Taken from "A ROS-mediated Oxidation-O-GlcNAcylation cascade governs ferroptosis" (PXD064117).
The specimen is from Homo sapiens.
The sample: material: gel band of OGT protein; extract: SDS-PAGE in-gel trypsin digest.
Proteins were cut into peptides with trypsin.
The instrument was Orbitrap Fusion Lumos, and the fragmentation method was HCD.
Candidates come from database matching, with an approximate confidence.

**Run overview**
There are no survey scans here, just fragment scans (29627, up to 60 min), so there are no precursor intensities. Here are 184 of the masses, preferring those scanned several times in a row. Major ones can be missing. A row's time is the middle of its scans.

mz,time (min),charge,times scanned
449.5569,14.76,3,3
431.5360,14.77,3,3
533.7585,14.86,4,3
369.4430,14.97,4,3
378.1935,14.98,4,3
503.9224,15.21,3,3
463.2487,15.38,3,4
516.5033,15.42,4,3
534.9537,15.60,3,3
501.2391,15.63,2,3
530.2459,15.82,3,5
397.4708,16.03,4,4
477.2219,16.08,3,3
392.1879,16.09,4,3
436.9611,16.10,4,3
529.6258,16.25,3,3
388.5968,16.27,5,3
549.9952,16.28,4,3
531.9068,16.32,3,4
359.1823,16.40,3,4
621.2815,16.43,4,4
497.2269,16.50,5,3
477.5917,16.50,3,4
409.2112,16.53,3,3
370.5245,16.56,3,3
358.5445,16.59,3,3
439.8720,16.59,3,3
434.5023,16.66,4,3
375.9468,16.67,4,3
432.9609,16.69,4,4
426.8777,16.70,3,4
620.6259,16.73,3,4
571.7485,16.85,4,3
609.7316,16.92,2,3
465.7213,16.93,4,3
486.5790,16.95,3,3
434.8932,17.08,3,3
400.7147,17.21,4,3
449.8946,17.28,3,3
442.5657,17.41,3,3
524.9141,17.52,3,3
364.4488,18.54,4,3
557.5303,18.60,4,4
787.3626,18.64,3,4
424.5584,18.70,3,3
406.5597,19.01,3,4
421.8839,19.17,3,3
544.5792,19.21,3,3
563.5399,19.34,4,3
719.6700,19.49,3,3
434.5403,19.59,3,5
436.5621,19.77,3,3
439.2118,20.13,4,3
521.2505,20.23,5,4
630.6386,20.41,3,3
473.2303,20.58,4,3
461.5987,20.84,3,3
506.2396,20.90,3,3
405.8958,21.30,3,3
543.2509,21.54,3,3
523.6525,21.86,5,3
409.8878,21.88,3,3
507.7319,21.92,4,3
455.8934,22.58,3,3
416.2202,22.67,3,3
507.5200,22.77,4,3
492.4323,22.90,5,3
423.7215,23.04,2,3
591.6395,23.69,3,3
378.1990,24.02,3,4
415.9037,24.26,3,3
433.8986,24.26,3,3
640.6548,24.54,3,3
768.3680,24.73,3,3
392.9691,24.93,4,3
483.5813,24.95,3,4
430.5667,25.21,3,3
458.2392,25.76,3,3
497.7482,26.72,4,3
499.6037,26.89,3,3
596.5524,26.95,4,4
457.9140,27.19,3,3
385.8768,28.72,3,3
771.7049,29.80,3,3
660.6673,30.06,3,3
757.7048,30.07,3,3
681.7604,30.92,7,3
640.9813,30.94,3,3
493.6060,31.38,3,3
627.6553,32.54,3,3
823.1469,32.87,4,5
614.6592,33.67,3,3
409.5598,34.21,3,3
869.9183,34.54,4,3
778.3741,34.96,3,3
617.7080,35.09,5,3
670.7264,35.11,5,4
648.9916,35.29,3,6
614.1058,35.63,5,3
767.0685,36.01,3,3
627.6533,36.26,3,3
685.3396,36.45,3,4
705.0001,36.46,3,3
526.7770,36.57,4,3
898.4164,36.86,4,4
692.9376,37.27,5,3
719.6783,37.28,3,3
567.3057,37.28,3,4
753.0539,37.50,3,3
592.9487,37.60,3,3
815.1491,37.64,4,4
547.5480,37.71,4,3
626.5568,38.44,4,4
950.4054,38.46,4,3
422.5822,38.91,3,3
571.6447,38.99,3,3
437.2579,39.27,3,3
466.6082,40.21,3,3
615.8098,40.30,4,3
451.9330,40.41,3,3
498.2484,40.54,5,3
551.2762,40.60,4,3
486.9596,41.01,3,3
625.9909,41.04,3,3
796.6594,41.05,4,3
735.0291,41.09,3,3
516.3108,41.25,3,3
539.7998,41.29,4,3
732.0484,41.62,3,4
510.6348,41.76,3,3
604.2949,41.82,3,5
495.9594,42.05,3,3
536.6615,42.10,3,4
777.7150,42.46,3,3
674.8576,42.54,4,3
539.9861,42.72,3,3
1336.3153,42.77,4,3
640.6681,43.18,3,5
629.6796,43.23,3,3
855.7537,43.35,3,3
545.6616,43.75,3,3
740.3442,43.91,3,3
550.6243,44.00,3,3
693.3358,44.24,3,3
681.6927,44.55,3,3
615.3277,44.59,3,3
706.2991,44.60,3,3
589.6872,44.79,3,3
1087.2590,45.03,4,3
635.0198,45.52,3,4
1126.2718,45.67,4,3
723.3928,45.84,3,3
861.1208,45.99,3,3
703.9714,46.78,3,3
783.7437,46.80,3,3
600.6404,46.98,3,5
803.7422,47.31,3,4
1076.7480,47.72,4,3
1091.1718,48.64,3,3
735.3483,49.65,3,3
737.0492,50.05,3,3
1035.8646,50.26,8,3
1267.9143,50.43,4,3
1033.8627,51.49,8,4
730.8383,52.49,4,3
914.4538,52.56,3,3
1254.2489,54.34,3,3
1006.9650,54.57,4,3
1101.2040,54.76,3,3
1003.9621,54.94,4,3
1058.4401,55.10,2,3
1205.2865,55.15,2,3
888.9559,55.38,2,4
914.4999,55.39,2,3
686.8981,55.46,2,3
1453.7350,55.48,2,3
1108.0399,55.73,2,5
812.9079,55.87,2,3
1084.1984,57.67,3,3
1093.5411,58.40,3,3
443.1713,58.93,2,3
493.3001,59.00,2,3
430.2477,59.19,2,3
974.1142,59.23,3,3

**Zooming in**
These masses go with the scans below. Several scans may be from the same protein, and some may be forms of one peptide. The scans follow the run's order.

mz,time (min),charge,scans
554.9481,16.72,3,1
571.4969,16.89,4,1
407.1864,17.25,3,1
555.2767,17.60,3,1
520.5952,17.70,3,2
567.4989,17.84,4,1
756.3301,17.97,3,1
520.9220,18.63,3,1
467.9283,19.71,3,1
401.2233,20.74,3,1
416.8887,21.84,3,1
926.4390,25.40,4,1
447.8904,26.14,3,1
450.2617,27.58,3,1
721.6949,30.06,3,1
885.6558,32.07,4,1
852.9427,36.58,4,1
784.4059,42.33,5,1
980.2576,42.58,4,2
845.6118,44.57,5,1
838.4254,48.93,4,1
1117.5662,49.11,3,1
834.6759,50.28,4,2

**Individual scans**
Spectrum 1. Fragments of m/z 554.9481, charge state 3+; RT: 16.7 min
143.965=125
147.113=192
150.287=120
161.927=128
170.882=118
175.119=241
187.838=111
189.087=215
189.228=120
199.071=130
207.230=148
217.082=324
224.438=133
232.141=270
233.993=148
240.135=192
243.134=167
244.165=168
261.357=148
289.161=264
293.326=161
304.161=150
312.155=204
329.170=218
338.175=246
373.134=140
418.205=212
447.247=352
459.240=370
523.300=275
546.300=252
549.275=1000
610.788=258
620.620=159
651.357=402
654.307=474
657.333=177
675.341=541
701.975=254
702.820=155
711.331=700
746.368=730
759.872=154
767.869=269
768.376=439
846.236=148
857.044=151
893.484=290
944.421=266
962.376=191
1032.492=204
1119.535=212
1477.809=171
Fragment ions: y1+ (175.119), internal-ST (189.087), internal-IE (243.134), y2+ (289.161), y5-H2O++ (329.170), y5++ (338.175), y3+ (418.205), y7++ (459.240), y4+ (546.300), precursor-NH3+++ (549.275), y10++ (610.788), y11++ (654.307), y5-H2O+ (657.333), y5+ (675.341), y12-NH3++ (702.820), y12++ (711.331), b7+ (746.368), y13++ (767.869), y13++ iso1 (768.376), y8+ (1032.492), y9+ (1119.535)
Peptide: KLNSTSDIEEKENR
Estimated probability: 0.99

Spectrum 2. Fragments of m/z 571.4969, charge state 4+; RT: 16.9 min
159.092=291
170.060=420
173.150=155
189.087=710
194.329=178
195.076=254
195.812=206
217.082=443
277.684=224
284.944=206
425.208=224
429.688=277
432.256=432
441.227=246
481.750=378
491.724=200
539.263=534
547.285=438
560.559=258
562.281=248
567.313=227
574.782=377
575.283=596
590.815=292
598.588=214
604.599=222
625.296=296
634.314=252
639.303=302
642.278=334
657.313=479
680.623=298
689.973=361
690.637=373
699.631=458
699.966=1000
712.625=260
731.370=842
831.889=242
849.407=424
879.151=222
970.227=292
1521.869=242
Fragment ions: y7++ (425.208), y8++ (481.750), y9++ (539.263), y10++ (574.782), y11++ (639.303), y7+ (849.407)
Peptide: EM(ox)DKNENEEADLDEQSSKR
Estimated probability: 0.90

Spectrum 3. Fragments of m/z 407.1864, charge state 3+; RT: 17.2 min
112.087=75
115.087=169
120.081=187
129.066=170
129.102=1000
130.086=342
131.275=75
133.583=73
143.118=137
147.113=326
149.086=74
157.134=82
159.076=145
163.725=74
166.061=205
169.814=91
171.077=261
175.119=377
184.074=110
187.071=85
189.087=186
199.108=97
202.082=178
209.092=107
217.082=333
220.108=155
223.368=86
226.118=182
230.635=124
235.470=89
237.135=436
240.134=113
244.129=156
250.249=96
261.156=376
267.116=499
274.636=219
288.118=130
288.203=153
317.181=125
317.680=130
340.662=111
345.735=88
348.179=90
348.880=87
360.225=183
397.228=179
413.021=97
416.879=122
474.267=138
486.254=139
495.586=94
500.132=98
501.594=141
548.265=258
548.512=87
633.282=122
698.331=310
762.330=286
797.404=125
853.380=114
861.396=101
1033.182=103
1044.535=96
Fragment ions: y1-H2O+ (129.102), y1-NH3+ (130.086), y1+ (147.113), a2+ (159.076), b2+ (187.071), y5++ (274.636), b3+ (288.118), y5+ (548.265), y8+ (861.396)
Peptide: EGTAPSENGETK
Estimated probability: 0.90

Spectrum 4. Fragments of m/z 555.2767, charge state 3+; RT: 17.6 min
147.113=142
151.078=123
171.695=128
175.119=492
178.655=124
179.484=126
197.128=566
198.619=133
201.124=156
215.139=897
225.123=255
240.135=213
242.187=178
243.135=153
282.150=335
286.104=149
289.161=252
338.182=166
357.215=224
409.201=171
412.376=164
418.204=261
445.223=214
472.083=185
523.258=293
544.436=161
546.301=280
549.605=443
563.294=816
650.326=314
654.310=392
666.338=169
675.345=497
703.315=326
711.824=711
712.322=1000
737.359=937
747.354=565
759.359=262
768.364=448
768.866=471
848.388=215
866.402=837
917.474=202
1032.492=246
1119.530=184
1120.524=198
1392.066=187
Relative to scan 1, the neutral mass is about 0.99 Da heavier. Shared peaks include that scan's y1+, y2+, y3+, y4+, y5+, y8+, y9+ and y11++. Shifted by that mass, divided by the ion's charge: that scan's b7+ to 747.354, y12++ to 711.824, y13++ to 768.364.
Fragment ions: y1+ (175.119), b2+ (242.187), y2+ (289.161), b3+ (357.215), y3+ (418.204), y4+ (546.301), precursor-NH3+++ (549.605), y11++ (654.310), y5+ (675.345), y12-NH3++ (703.315), y12++ (711.824), y12++ iso1 (712.322), b7+ (747.354), y13-H2O++ (759.359), y13++ (768.364), y13++ iso1 (768.866), y7+ (917.474), y8+ (1032.492), y9+ (1119.530), y9+ iso1 (1120.524)
Peptide: KLN(deam)STSDIEEKENR
Estimated probability: 0.99

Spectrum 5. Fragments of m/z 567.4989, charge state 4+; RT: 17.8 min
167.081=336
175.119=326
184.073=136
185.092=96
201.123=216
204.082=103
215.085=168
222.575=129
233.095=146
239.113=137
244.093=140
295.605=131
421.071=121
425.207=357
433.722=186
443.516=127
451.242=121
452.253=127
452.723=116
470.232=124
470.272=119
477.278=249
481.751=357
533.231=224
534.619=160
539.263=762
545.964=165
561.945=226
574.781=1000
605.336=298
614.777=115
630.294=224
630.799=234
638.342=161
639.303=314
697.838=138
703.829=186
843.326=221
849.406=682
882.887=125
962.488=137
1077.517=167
Relative to scan 2, this peptide measures about 15.99 Da lighter. Shared peaks include scan 2's y7+, y7++, y8++, y9++, y10++ and y11++.
Fragment ions: y1+ (175.119), a2+ (233.095), internal-NE (244.093), y7++ (425.207), y4+ (477.278), y8++ (481.751), y9++ (539.263), y10++ (574.781), y5+ (605.336), y11-H2O++ (630.294), y11-H2O++ iso1 (630.799), y11++ (639.303), y12++ (703.829), b7-H2O+ (843.326), y7+ (849.406), y8+ (962.488), y9+ (1077.517)
Peptide: EMDKNENEEADLDEQSSKR
Estimated probability: 0.99

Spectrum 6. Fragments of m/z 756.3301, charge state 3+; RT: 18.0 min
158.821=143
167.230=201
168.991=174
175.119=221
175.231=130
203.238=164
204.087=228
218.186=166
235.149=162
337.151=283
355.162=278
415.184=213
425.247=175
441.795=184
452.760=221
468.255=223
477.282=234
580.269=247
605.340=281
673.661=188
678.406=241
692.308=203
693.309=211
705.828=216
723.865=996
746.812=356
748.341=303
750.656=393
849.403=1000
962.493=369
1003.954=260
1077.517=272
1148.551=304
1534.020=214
The same neutral mass as scan 5, at another charge and at about the same time. Recurring here: scan 5's y1+, y4+, y5+, y7+, y8+ and y9+.
Fragment ions: y1+ (175.119), internal-ADLD (415.184), y4+ (477.282), y5+ (605.340), precursor-NH3+++ (750.656), y7+ (849.403), y8+ (962.493), y17++ (1003.954), y9+ (1077.517), y10+ (1148.551)
Peptide: EMDKNENEEADLDEQSSKR
Estimated probability: 0.90

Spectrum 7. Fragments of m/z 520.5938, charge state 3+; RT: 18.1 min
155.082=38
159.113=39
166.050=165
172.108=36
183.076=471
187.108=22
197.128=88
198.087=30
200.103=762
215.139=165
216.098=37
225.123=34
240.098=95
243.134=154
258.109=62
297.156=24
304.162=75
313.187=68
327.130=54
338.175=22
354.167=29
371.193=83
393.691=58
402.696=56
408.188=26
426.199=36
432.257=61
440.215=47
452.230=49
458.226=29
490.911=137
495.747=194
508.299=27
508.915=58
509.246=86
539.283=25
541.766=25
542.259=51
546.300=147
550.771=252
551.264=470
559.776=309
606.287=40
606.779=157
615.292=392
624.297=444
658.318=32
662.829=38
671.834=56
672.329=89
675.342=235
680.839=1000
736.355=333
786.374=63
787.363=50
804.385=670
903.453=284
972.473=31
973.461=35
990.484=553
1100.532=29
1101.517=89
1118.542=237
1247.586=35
Fragment ions: internal-SV-CO (159.113), a2+ (172.108), b2-NH3+ (183.076), internal-SV (187.108), internal-QS-H2O (198.087), b2+ (200.103), internal-LE-CO (215.139), internal-QS (216.098), internal-LE-H2O (225.123), internal-EQ-H2O (240.098), internal-LE (243.134), internal-EQ (258.109), y2+ (304.162), b3+ (313.187), y5++ (338.175), internal-QLE (371.193), y6-H2O++ (393.691), y6++ (402.696), y3+ (432.257), y7++ (452.230), internal-LEQS (458.226), y8++ (495.747), y4+ (546.300), y9-H2O++ (550.771), y9-NH3++ (551.264), y9++ (559.776), y10-H2O++ (615.292), y10++ (624.297), y5-NH3+ (658.318), y11-H2O++ (671.834), y11-NH3++ (672.329), y5+ (675.342), y11++ (680.839), y12-NH3++ (736.355), y6-H2O+ (786.374), y6-NH3+ (787.363), y6+ (804.385), y7+ (903.453), y8-H2O+ (972.473), y8-NH3+ (973.461), y8+ (990.484), y9-H2O+ (1100.532), y9-NH3+ (1101.517), y9+ (1118.542), y10+ (1247.586)
Peptide: AQLEQSVEENKER
Estimated probability: 0.99

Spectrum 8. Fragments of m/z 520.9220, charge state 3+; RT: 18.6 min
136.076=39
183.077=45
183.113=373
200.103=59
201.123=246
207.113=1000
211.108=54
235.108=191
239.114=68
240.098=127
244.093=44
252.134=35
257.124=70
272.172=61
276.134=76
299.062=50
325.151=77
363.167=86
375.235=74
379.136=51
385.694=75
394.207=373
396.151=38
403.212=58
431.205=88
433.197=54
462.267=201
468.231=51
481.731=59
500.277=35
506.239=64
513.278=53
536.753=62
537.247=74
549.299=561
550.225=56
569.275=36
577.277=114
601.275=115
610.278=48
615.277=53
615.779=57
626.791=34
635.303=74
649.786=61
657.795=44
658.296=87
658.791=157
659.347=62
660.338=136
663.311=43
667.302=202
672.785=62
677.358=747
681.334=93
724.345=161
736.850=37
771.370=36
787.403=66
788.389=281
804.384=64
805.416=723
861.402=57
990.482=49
Fragment ions: nothing assigned
Peptide: unidentified

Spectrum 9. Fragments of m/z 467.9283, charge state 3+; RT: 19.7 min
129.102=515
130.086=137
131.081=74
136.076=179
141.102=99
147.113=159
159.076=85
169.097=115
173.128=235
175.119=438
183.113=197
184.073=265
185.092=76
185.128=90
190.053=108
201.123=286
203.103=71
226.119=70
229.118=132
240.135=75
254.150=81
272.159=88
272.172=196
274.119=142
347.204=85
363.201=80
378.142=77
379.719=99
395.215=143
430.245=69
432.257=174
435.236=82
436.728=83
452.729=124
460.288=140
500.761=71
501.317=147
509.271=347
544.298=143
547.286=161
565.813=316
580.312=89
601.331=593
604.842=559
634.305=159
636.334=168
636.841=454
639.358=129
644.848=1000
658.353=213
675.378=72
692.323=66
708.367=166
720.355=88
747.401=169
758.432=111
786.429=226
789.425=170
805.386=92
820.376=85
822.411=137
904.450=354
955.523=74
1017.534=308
Fragment ions: internal-SA-CO (131.081), internal-SA (159.076), a2+ (173.128), y1+ (175.119), b2-H2O+ (183.113), internal-AL (185.128), b2+ (201.123), internal-LD (229.118), b3-H2O+ (254.150), b3+ (272.159), y6++ (395.215), y3+ (432.257), y7++ (452.729), y8-NH3++ (500.761), y8++ (509.271), y4+ (547.286), y9++ (565.813), y10++ (601.331), y11-NH3++ (636.334), y11++ (644.848), y5-NH3+ (658.353), y5+ (675.378), y6+ (789.425), y7+ (904.450), y8+ (1017.534)
Peptide: ISALLDNKDKER
Estimated probability: 0.99

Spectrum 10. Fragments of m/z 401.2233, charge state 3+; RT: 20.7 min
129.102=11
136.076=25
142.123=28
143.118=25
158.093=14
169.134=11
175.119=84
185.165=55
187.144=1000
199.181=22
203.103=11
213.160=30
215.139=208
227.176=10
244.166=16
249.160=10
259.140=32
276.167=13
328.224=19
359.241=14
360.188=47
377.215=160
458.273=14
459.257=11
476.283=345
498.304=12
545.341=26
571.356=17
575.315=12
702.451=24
Fragment ions: y1-NH3+ (158.093), y1+ (175.119), y3+ (359.241), b4+ (498.304), y5+ (575.315)
Peptide: RVLEESELAR
Estimated probability: 0.90

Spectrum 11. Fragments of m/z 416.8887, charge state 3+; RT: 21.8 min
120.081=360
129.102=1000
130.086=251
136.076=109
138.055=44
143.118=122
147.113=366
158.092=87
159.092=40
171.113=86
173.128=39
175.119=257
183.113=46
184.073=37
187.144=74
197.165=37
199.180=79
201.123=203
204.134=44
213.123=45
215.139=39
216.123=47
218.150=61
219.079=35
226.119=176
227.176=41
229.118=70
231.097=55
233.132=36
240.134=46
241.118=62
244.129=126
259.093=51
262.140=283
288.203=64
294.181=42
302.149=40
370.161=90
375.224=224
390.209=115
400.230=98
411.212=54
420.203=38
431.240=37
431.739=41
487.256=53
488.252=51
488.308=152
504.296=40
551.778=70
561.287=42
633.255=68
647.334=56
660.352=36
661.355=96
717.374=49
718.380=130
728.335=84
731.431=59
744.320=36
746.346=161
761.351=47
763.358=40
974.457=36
Fragment ions: y1-H2O+ (129.102), y1-NH3+ (130.086), y1+ (147.113), b2-H2O+ (240.134), b2-NH3+ (241.118), y2-H2O+ (244.129), y2+ (262.140), b3-NH3+ (370.161), y3+ (375.224), precursor-NH3+++ (411.212), y7++ (431.739), y8-H2O++ (487.256), internal-MDKL (488.252), y4+ (488.308), b9++ (551.778), b5+ (633.255), y6+ (731.431), b6-NH3+ (744.320), b6+ (761.351)
Peptide: KEEMDKLLDK
Estimated probability: 0.99

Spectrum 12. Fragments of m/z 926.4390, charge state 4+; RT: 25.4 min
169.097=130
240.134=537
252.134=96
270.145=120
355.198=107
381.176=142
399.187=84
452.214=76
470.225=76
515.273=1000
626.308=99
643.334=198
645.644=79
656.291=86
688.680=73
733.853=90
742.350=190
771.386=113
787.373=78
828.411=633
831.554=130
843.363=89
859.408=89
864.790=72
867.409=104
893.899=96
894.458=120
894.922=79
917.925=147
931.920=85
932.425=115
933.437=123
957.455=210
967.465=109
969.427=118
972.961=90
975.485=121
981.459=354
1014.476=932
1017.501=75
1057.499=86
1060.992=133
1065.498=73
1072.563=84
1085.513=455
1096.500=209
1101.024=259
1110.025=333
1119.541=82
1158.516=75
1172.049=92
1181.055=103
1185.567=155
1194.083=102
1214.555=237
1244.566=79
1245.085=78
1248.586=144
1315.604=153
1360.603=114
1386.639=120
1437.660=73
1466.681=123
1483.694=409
Fragment ions: b3-H2O++ (169.097), b2-H2O+ (240.134), internal-PAT-H2O (252.134), internal-PAT (270.145), b3+ (355.198), internal-PATE (399.187), y8-H2O++ (470.225), y4+ (515.273), y5-NH3+ (626.308), y5+ (643.334), y14++ (742.350), y6+ (771.386), y7+ (828.411), b16-H2O++ (859.408), y8+ (957.455), b18++ (981.459), y9+ (1014.476), y10+ (1085.513), b21-H2O++ (1101.024), b21++ (1110.025), y22++ (1181.055), b23-NH3++ (1185.567), b23++ (1194.083), y11+ (1214.555), b12+ (1244.566), y12+ (1315.604), y13+ (1386.639), b28++ (1437.660), y14+ (1483.694)
Peptide: EKPTDTEGLEGSPEKHEPSAVPATEAGEGQQPWGR as its M+1 isotope
Estimated probability: 0.90

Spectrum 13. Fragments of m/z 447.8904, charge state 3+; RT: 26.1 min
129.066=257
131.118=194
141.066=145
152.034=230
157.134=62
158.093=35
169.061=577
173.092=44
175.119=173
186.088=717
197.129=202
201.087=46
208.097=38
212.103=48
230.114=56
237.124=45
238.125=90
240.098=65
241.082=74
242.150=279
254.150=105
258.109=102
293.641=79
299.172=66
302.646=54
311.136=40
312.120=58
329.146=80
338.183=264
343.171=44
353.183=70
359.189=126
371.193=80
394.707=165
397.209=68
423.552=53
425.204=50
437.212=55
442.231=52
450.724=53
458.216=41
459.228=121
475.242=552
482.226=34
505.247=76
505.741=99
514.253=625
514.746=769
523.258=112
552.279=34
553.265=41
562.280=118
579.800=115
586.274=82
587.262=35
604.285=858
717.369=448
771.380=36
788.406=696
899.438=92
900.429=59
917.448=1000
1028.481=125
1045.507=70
Fragment ions: nothing assigned
Peptide: no confident match
Seems to contain ions of: GQLQEAIEHYR (3+, m/z 448.56): y1+ (175.119), b2+ (186.088), b3+ (299.172), y2+ (338.183), y3+ (475.242), y4+ (604.285), y5+ (717.369), y6+ (788.406), y7+ (917.448), y8+ (1045.507)

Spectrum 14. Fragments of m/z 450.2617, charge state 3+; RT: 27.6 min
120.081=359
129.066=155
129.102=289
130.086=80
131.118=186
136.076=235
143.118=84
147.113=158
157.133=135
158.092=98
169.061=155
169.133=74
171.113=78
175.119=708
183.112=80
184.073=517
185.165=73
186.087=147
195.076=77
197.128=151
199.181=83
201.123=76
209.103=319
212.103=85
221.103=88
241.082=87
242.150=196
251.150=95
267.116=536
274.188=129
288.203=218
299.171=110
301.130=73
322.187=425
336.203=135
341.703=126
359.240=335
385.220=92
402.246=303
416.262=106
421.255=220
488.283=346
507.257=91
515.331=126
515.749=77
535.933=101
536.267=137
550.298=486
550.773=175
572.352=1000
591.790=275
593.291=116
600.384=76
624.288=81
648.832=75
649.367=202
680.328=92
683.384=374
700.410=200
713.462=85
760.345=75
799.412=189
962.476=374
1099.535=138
Fragment ions: y1-NH3+ (158.092), y1+ (175.119), b2+ (209.103), y2+ (274.188), internal-QGL (299.171), b3+ (322.187), y3-NH3+ (385.220), y3+ (402.246), b4+ (421.255), y4+ (515.331), b5+ (550.298), y5+ (572.352), b6+ (649.367), y6-NH3+ (683.384), y6+ (700.410)
Peptide: AHLVEVQGLQVR
Estimated probability: 0.99

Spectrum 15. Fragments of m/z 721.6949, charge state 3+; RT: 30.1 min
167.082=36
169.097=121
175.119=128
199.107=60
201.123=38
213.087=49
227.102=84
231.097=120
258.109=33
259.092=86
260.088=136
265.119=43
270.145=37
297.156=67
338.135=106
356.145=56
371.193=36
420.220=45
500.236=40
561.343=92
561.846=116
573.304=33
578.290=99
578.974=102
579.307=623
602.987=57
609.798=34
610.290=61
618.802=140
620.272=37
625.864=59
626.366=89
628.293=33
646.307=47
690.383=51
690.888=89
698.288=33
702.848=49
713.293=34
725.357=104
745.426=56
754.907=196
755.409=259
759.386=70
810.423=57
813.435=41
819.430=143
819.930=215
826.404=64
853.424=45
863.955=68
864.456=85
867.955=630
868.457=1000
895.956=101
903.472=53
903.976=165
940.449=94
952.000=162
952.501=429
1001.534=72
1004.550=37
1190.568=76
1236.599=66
Fragment ions: y1+ (175.119), b3-H2O+ (270.145), b4-H2O+ (371.193), y4+ (420.220), b5-H2O+ (500.236), y6+ (578.290), y12-H2O++ (609.798), y12-NH3++ (610.290), y12++ (618.802), b6-H2O+ (628.293), b6+ (646.307), y14++ (702.848), y7+ (725.357), b7+ (759.386), y8+ (826.404), y9+ (940.449), y12+ (1236.599)
Peptide: SSITEQIPAPAQNTFSASSAR
Estimated probability: 0.90

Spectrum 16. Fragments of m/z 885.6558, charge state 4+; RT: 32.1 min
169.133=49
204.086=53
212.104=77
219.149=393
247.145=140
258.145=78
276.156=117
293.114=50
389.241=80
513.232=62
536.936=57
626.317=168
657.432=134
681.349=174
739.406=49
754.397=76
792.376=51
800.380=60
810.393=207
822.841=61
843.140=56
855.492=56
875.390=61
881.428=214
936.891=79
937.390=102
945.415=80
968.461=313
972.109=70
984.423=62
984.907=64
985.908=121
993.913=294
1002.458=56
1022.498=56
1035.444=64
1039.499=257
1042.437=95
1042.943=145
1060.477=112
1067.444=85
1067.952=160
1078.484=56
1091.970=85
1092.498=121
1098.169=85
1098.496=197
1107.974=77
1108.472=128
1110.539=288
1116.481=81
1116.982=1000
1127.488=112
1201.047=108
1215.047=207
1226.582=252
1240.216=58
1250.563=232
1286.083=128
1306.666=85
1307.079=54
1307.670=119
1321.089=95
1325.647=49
Fragment ions: a2+ (219.149), b2+ (247.145), y2-H2O+ (258.145), y2+ (276.156), internal-EY (293.114), y3+ (389.241), y5+ (681.349), y6-H2O+ (792.376), y6+ (810.393), y7+ (881.428), b15-NH3++ (936.891), b15-NH3++ iso1 (937.390), b15++ (945.415), y8+ (968.461), y25+++ (972.109), y9+ (1039.499), y28+++ (1098.169), y28+++ iso1 (1098.496), b18-H2O++ (1107.974), b18-NH3++ (1108.472), y10+ (1110.539), b18++ (1116.982), b20++ (1215.047), y21-NH3++ (1226.582), b21++ (1250.563), b22++ (1286.083), y12+ (1306.666), y12+ iso1 (1307.670), b23-NH3++ (1321.089)
Peptide: VFNTYSNEDYDRRNDEVDPVAASAEYELEK as its M+1 isotope
Estimated probability: 0.90

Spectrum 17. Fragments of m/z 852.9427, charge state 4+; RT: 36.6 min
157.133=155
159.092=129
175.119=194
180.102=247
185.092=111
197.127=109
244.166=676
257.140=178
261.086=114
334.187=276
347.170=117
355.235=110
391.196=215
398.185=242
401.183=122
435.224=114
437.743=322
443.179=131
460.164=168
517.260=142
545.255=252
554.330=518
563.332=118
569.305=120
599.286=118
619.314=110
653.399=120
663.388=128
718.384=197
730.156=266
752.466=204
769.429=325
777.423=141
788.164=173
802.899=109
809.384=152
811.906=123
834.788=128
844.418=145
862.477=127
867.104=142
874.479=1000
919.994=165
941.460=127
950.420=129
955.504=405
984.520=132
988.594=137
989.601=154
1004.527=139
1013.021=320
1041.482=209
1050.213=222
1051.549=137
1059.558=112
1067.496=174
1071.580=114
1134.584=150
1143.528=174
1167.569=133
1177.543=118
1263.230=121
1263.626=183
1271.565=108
Fragment ions: immonium W (159.092), b2-CH4SO+ (197.127), y2+ (244.166), b3-CH4SO+ (334.187), b3+ (398.185), internal-WVD (401.183), a4+ (517.260), b4+ (545.255), y5+ (554.330), y10++ (563.332), internal-PTWVD (599.286), y6+ (653.399), y12++ (663.388), y20+++ (718.384), y7+ (752.466), y14++ (769.429), y16++ (862.477), y17++ (919.994), y26+++ (955.504), y18++ (984.520), y9+ (988.594), y9+ iso1 (989.601), y27+++ (1004.527), y19++ (1013.021), y28+++ (1050.213), b9+ (1143.528)
Peptide: IM(ox)HFPTWVDLKGEDSVPDTVHHVVVPVNPK
Estimated probability: 0.99

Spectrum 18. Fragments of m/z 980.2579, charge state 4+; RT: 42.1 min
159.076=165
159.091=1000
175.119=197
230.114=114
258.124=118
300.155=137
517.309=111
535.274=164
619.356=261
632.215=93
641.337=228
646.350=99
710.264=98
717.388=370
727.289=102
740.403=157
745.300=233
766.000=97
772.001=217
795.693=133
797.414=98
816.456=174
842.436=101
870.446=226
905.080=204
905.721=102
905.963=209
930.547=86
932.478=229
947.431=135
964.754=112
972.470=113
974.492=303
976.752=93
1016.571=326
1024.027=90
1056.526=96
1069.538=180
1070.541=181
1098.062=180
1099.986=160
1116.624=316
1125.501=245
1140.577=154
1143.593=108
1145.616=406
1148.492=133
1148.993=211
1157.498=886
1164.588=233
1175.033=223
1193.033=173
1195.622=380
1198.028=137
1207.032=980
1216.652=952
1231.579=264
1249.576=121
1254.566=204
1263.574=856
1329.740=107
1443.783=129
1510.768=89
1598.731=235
Fragment ions: a2+ (159.076), y1+ (175.119), b3+ (300.155), y10++ (535.274), y23+++ (797.414), y17++ (870.446), y18++ (905.963), y9+ (932.478), y19++ (974.492), y20++ (1024.027), y10+ (1069.538), y10+ iso1 (1070.541), y11+ (1140.577), y23++ (1195.622), b14-H2O+ (1510.768)
Peptide: DAIKPNLM(ox)QTLEGTPVFVHAGPFANIAHGNSSIIADR
Estimated probability: 0.90

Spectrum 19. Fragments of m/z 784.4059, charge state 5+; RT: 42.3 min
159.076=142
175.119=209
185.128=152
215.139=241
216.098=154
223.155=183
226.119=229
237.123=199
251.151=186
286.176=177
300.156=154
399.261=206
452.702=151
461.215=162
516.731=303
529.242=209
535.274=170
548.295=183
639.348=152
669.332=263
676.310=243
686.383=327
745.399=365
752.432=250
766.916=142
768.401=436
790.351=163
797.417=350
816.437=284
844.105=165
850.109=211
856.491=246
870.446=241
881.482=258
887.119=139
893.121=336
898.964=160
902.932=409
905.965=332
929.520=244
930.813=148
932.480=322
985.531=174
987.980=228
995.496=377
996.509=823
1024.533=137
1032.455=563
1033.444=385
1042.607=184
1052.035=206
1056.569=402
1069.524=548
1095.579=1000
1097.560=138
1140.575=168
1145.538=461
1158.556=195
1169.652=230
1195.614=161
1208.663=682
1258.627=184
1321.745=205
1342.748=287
Same neutral mass as scan 18, in a different charge state and at about the same time. Recurring here: scan 18's y1+, y9+, y10++, y11+, y17++, y18++, y23++ and y23+++.
Fragment ions: a2+ (159.076), y1+ (175.119), internal-AGP (226.119), b3+ (300.156), y10++ (535.274), b6+ (639.348), b7+ (752.432), y23+++ (797.417), y25+++ (850.109), y17++ (870.446), y26+++ (893.121), y18++ (905.965), y27+++ (930.813), y9+ (932.480), y21++ (1097.560), y11+ (1140.575), y23++ (1195.614)
Peptide: DAIKPNLM(ox)QTLEGTPVFVHAGPFANIAHGNSSIIADR
Estimated probability: 0.90
Apparently also in the isolation window: HIDYFNNQIIVDLVEQQHK (3+, m/z 785.07): b2+ (251.151), b4+ (529.242), y5+ (669.332), b5+ (676.310), y6+ (768.401), b6+ (790.351), y7+ (881.482), y8+ (996.509), b8+ (1032.455), y9+ (1095.579), b9+ (1145.538), y10+ (1208.663), b10+ (1258.627), y11+ (1321.745)

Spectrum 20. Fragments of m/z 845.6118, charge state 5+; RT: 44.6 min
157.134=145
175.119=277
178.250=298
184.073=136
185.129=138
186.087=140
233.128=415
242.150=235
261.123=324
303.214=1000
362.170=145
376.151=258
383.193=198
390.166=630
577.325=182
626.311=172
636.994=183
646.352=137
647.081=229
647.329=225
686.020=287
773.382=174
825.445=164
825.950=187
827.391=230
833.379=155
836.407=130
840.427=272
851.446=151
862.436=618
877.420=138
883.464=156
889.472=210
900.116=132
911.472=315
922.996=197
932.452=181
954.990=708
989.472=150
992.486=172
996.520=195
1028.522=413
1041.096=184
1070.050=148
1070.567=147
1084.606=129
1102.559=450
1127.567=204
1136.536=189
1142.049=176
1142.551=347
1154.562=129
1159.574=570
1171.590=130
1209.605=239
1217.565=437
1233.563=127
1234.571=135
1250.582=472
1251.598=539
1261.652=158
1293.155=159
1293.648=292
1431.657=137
Fragment ions: y1+ (175.119), internal-GQ (186.087), internal-PY-CO (233.128), b2+ (242.150), internal-PY (261.123), y2+ (303.214), internal-VDF (362.170), internal-PAVD (383.193), internal-PYE (390.166), y10++ (577.325), y17+++ (636.994), y18+++ (686.020), y20+++ (773.382), y14++ (825.445), y14++ iso1 (825.950), b8+ (833.379), y23+++ (862.436), y16++ (911.472), y17-CH4SO++ (922.996), b9+ (932.452), y17++ (954.990), b10+ (989.472), y18-CH4SO++ (996.520), y18++ (1028.522), y20-CH4SO++ (1127.567), b11+ (1136.536), y20++ (1159.574), b12-NH3+ (1233.563), b12-NH3+ iso1 (1234.571), b12+ (1250.582), y23++ (1293.155), y23++ iso1 (1293.648)
Peptide: LQSGQFGDVGFNPYEPAVDFFSGDVM(ox)IHPVTNRPADKR
Estimated probability: 0.90

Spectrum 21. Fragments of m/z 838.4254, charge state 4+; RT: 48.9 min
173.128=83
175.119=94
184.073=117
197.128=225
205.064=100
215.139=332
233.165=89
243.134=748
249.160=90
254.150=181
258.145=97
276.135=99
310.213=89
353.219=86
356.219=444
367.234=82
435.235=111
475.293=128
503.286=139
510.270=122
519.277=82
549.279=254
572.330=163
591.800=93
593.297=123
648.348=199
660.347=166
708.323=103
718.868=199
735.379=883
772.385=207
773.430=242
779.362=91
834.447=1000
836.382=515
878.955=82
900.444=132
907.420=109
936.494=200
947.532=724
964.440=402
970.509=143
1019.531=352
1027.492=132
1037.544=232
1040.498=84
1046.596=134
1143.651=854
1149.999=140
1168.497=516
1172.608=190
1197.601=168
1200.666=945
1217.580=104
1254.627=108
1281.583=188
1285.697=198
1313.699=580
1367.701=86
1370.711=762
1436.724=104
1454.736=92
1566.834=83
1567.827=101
Fragment ions: a2+ (215.139), b2+ (243.134), y2-H2O+ (258.145), b3+ (356.219), a4+ (475.293), b4+ (503.286), y5+ (593.297), b11-H2O++ (648.348), y6+ (708.323), y8-CH4SO+ (772.385), y7+ (779.362), y8+ (836.382), b16++ (878.955), y10-CH4SO+ (900.444), y9+ (907.420), y10+ (964.440), y12+ (1168.497), y13-CH4SO+ (1217.580), y13+ (1281.583), a11+ (1285.697), b11+ (1313.699)
Peptide: LELFPVELEKDSEGLGISIIGM(ox)GAGADM(ox)GLEK
Estimated probability: 0.90
Apparently also in the isolation window: FRENLIYTYIGPVLVSVNPYR (3+, m/z 838.46): y1+ (175.119), y3+ (435.235), y4+ (549.279), b5+ (660.347), y6+ (735.379), b6+ (773.430), y7+ (834.447), b7+ (936.494), y8+ (947.532), b8+ (1037.544), y9+ (1046.596), y10+ (1143.651), y11+ (1200.666), b11+ (1370.711), b13+ (1566.834)

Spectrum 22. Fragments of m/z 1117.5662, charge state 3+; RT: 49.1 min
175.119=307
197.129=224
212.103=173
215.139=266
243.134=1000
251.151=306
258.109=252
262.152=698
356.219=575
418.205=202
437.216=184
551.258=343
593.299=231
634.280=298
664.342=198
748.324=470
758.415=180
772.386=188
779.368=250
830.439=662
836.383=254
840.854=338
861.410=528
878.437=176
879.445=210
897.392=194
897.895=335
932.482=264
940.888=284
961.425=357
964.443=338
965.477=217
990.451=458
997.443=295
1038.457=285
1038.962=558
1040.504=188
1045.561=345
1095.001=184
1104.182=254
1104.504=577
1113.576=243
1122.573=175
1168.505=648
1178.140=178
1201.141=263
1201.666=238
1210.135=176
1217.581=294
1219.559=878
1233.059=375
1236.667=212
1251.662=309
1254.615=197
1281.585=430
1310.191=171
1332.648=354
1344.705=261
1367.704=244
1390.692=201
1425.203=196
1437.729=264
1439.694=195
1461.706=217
Same neutral mass as scan 21, in a different charge state and at about the same time. Recurring here: that scan's b2+, b3+, y5+, y7+, y8+, y10+, y12+ and y13+.
Fragment ions: a2+ (215.139), b2+ (243.134), b3+ (356.219), y5+ (593.299), y8-CH4SO+ (772.386), y7+ (779.368), y8+ (836.383), y10+ (964.443), y12-CH4SO+ (1104.504), y12+ (1168.505), y13-CH4SO+ (1217.581), y13+ (1281.585)
Peptide: LELFPVELEKDSEGLGISIIGM(ox)GAGADM(ox)GLEK
Estimated probability: 0.90

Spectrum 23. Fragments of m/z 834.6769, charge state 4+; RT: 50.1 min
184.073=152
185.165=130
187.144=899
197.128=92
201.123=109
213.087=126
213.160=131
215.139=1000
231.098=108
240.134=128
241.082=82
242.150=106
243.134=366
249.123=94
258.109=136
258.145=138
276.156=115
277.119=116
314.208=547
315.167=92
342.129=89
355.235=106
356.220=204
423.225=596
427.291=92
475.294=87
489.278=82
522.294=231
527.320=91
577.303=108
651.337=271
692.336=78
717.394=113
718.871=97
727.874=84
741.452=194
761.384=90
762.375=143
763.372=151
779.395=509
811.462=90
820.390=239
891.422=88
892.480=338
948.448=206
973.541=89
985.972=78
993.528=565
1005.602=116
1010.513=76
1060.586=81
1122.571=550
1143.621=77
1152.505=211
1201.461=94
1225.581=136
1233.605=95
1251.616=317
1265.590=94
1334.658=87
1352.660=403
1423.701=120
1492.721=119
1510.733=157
Fragment ions: a2+ (215.139), b2+ (243.134), y2-H2O+ (258.145), y2+ (276.156), internal-ISI (314.208), b3+ (356.220), internal-ISII (427.291), y5+ (577.303), y6+ (692.336), y7+ (763.372), y8+ (820.390), y9+ (891.422), y10+ (948.448), y12+ (1152.505), y13+ (1265.590)
Peptide: LELFPVELEKDSEGLGISIIGM(ox)GAGADMGLEK as its M+1 isotope
Estimated probability: 0.90

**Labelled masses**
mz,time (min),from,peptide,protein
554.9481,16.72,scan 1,KLNSTSDIEEKENR,PPP1R12B
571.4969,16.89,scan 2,EM(ox)DKNENEEADLDEQSSKR,PPP1R12B
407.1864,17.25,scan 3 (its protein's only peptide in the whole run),EGTAPSENGETK,HMGN3 (rests on one peptide)
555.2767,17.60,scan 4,KLN(deam)STSDIEEKENR,PPP1R12B
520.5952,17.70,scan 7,AQLEQSVEENKER,PPP1R9B
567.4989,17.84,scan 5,EMDKNENEEADLDEQSSKR,PPP1R12B
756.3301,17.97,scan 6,EMDKNENEEADLDEQSSKR,PPP1R12B
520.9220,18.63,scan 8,unassigned,-
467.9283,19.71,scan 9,ISALLDNKDKER,PPP1R12B
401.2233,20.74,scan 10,RVLEESELAR,PPP1R9B
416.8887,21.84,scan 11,KEEMDKLLDK,PPP1R9B
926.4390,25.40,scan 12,EKPTDTEGLEGSPEKHEPSAVPATEAGEGQQPWGR as its M+1 isotope,PPP1R12B
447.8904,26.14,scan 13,unassigned,-
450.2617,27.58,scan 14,AHLVEVQGLQVR,PPP1R9A
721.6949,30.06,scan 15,SSITEQIPAPAQNTFSASSAR,PPP1R12B
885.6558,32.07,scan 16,VFNTYSNEDYDRRNDEVDPVAASAEYELEK as its M+1 isotope,PPP1R9A
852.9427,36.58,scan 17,IM(ox)HFPTWVDLKGEDSVPDTVHHVVVPVNPK,DDX1
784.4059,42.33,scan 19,DAIKPNLM(ox)QTLEGTPVFVHAGPFANIAHGNSSIIADR,MTHFD1
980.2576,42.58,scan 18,DAIKPNLM(ox)QTLEGTPVFVHAGPFANIAHGNSSIIADR,MTHFD1
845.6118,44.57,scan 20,LQSGQFGDVGFNPYEPAVDFFSGDVM(ox)IHPVTNRPADKR,BOP1
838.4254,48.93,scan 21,LELFPVELEKDSEGLGISIIGM(ox)GAGADM(ox)GLEK,PPP1R9B
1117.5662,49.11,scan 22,LELFPVELEKDSEGLGISIIGM(ox)GAGADM(ox)GLEK,PPP1R9B
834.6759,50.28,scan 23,LELFPVELEKDSEGLGISIIGM(ox)GAGADMGLEK as its M+1 isotope,PPP1R9B

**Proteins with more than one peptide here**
- Scans 1, 2, 4, 5, 6, 9, 12 and 15: 5 peptides of Protein phosphatase 1 regulatory subunit 12B (PPP1R12B, O60237). These scans cover residues 397-417, 477-488, 501-514, 676-710 and 774-792 of its 982 residues.
- Scans 7, 10, 11, 21, 22 and 23: 4 peptides of Neurabin-2 (PPP1R9B, Q96SB3). These scans cover residues 492-523, 707-719 and 781-800 of its 817 residues.
- Scans 14 and 16: 2 peptides of Neurabin-1 (PPP1R9A, Q9ULJ8). These scans cover residues 466-495 and 798-809 of its 1098 residues.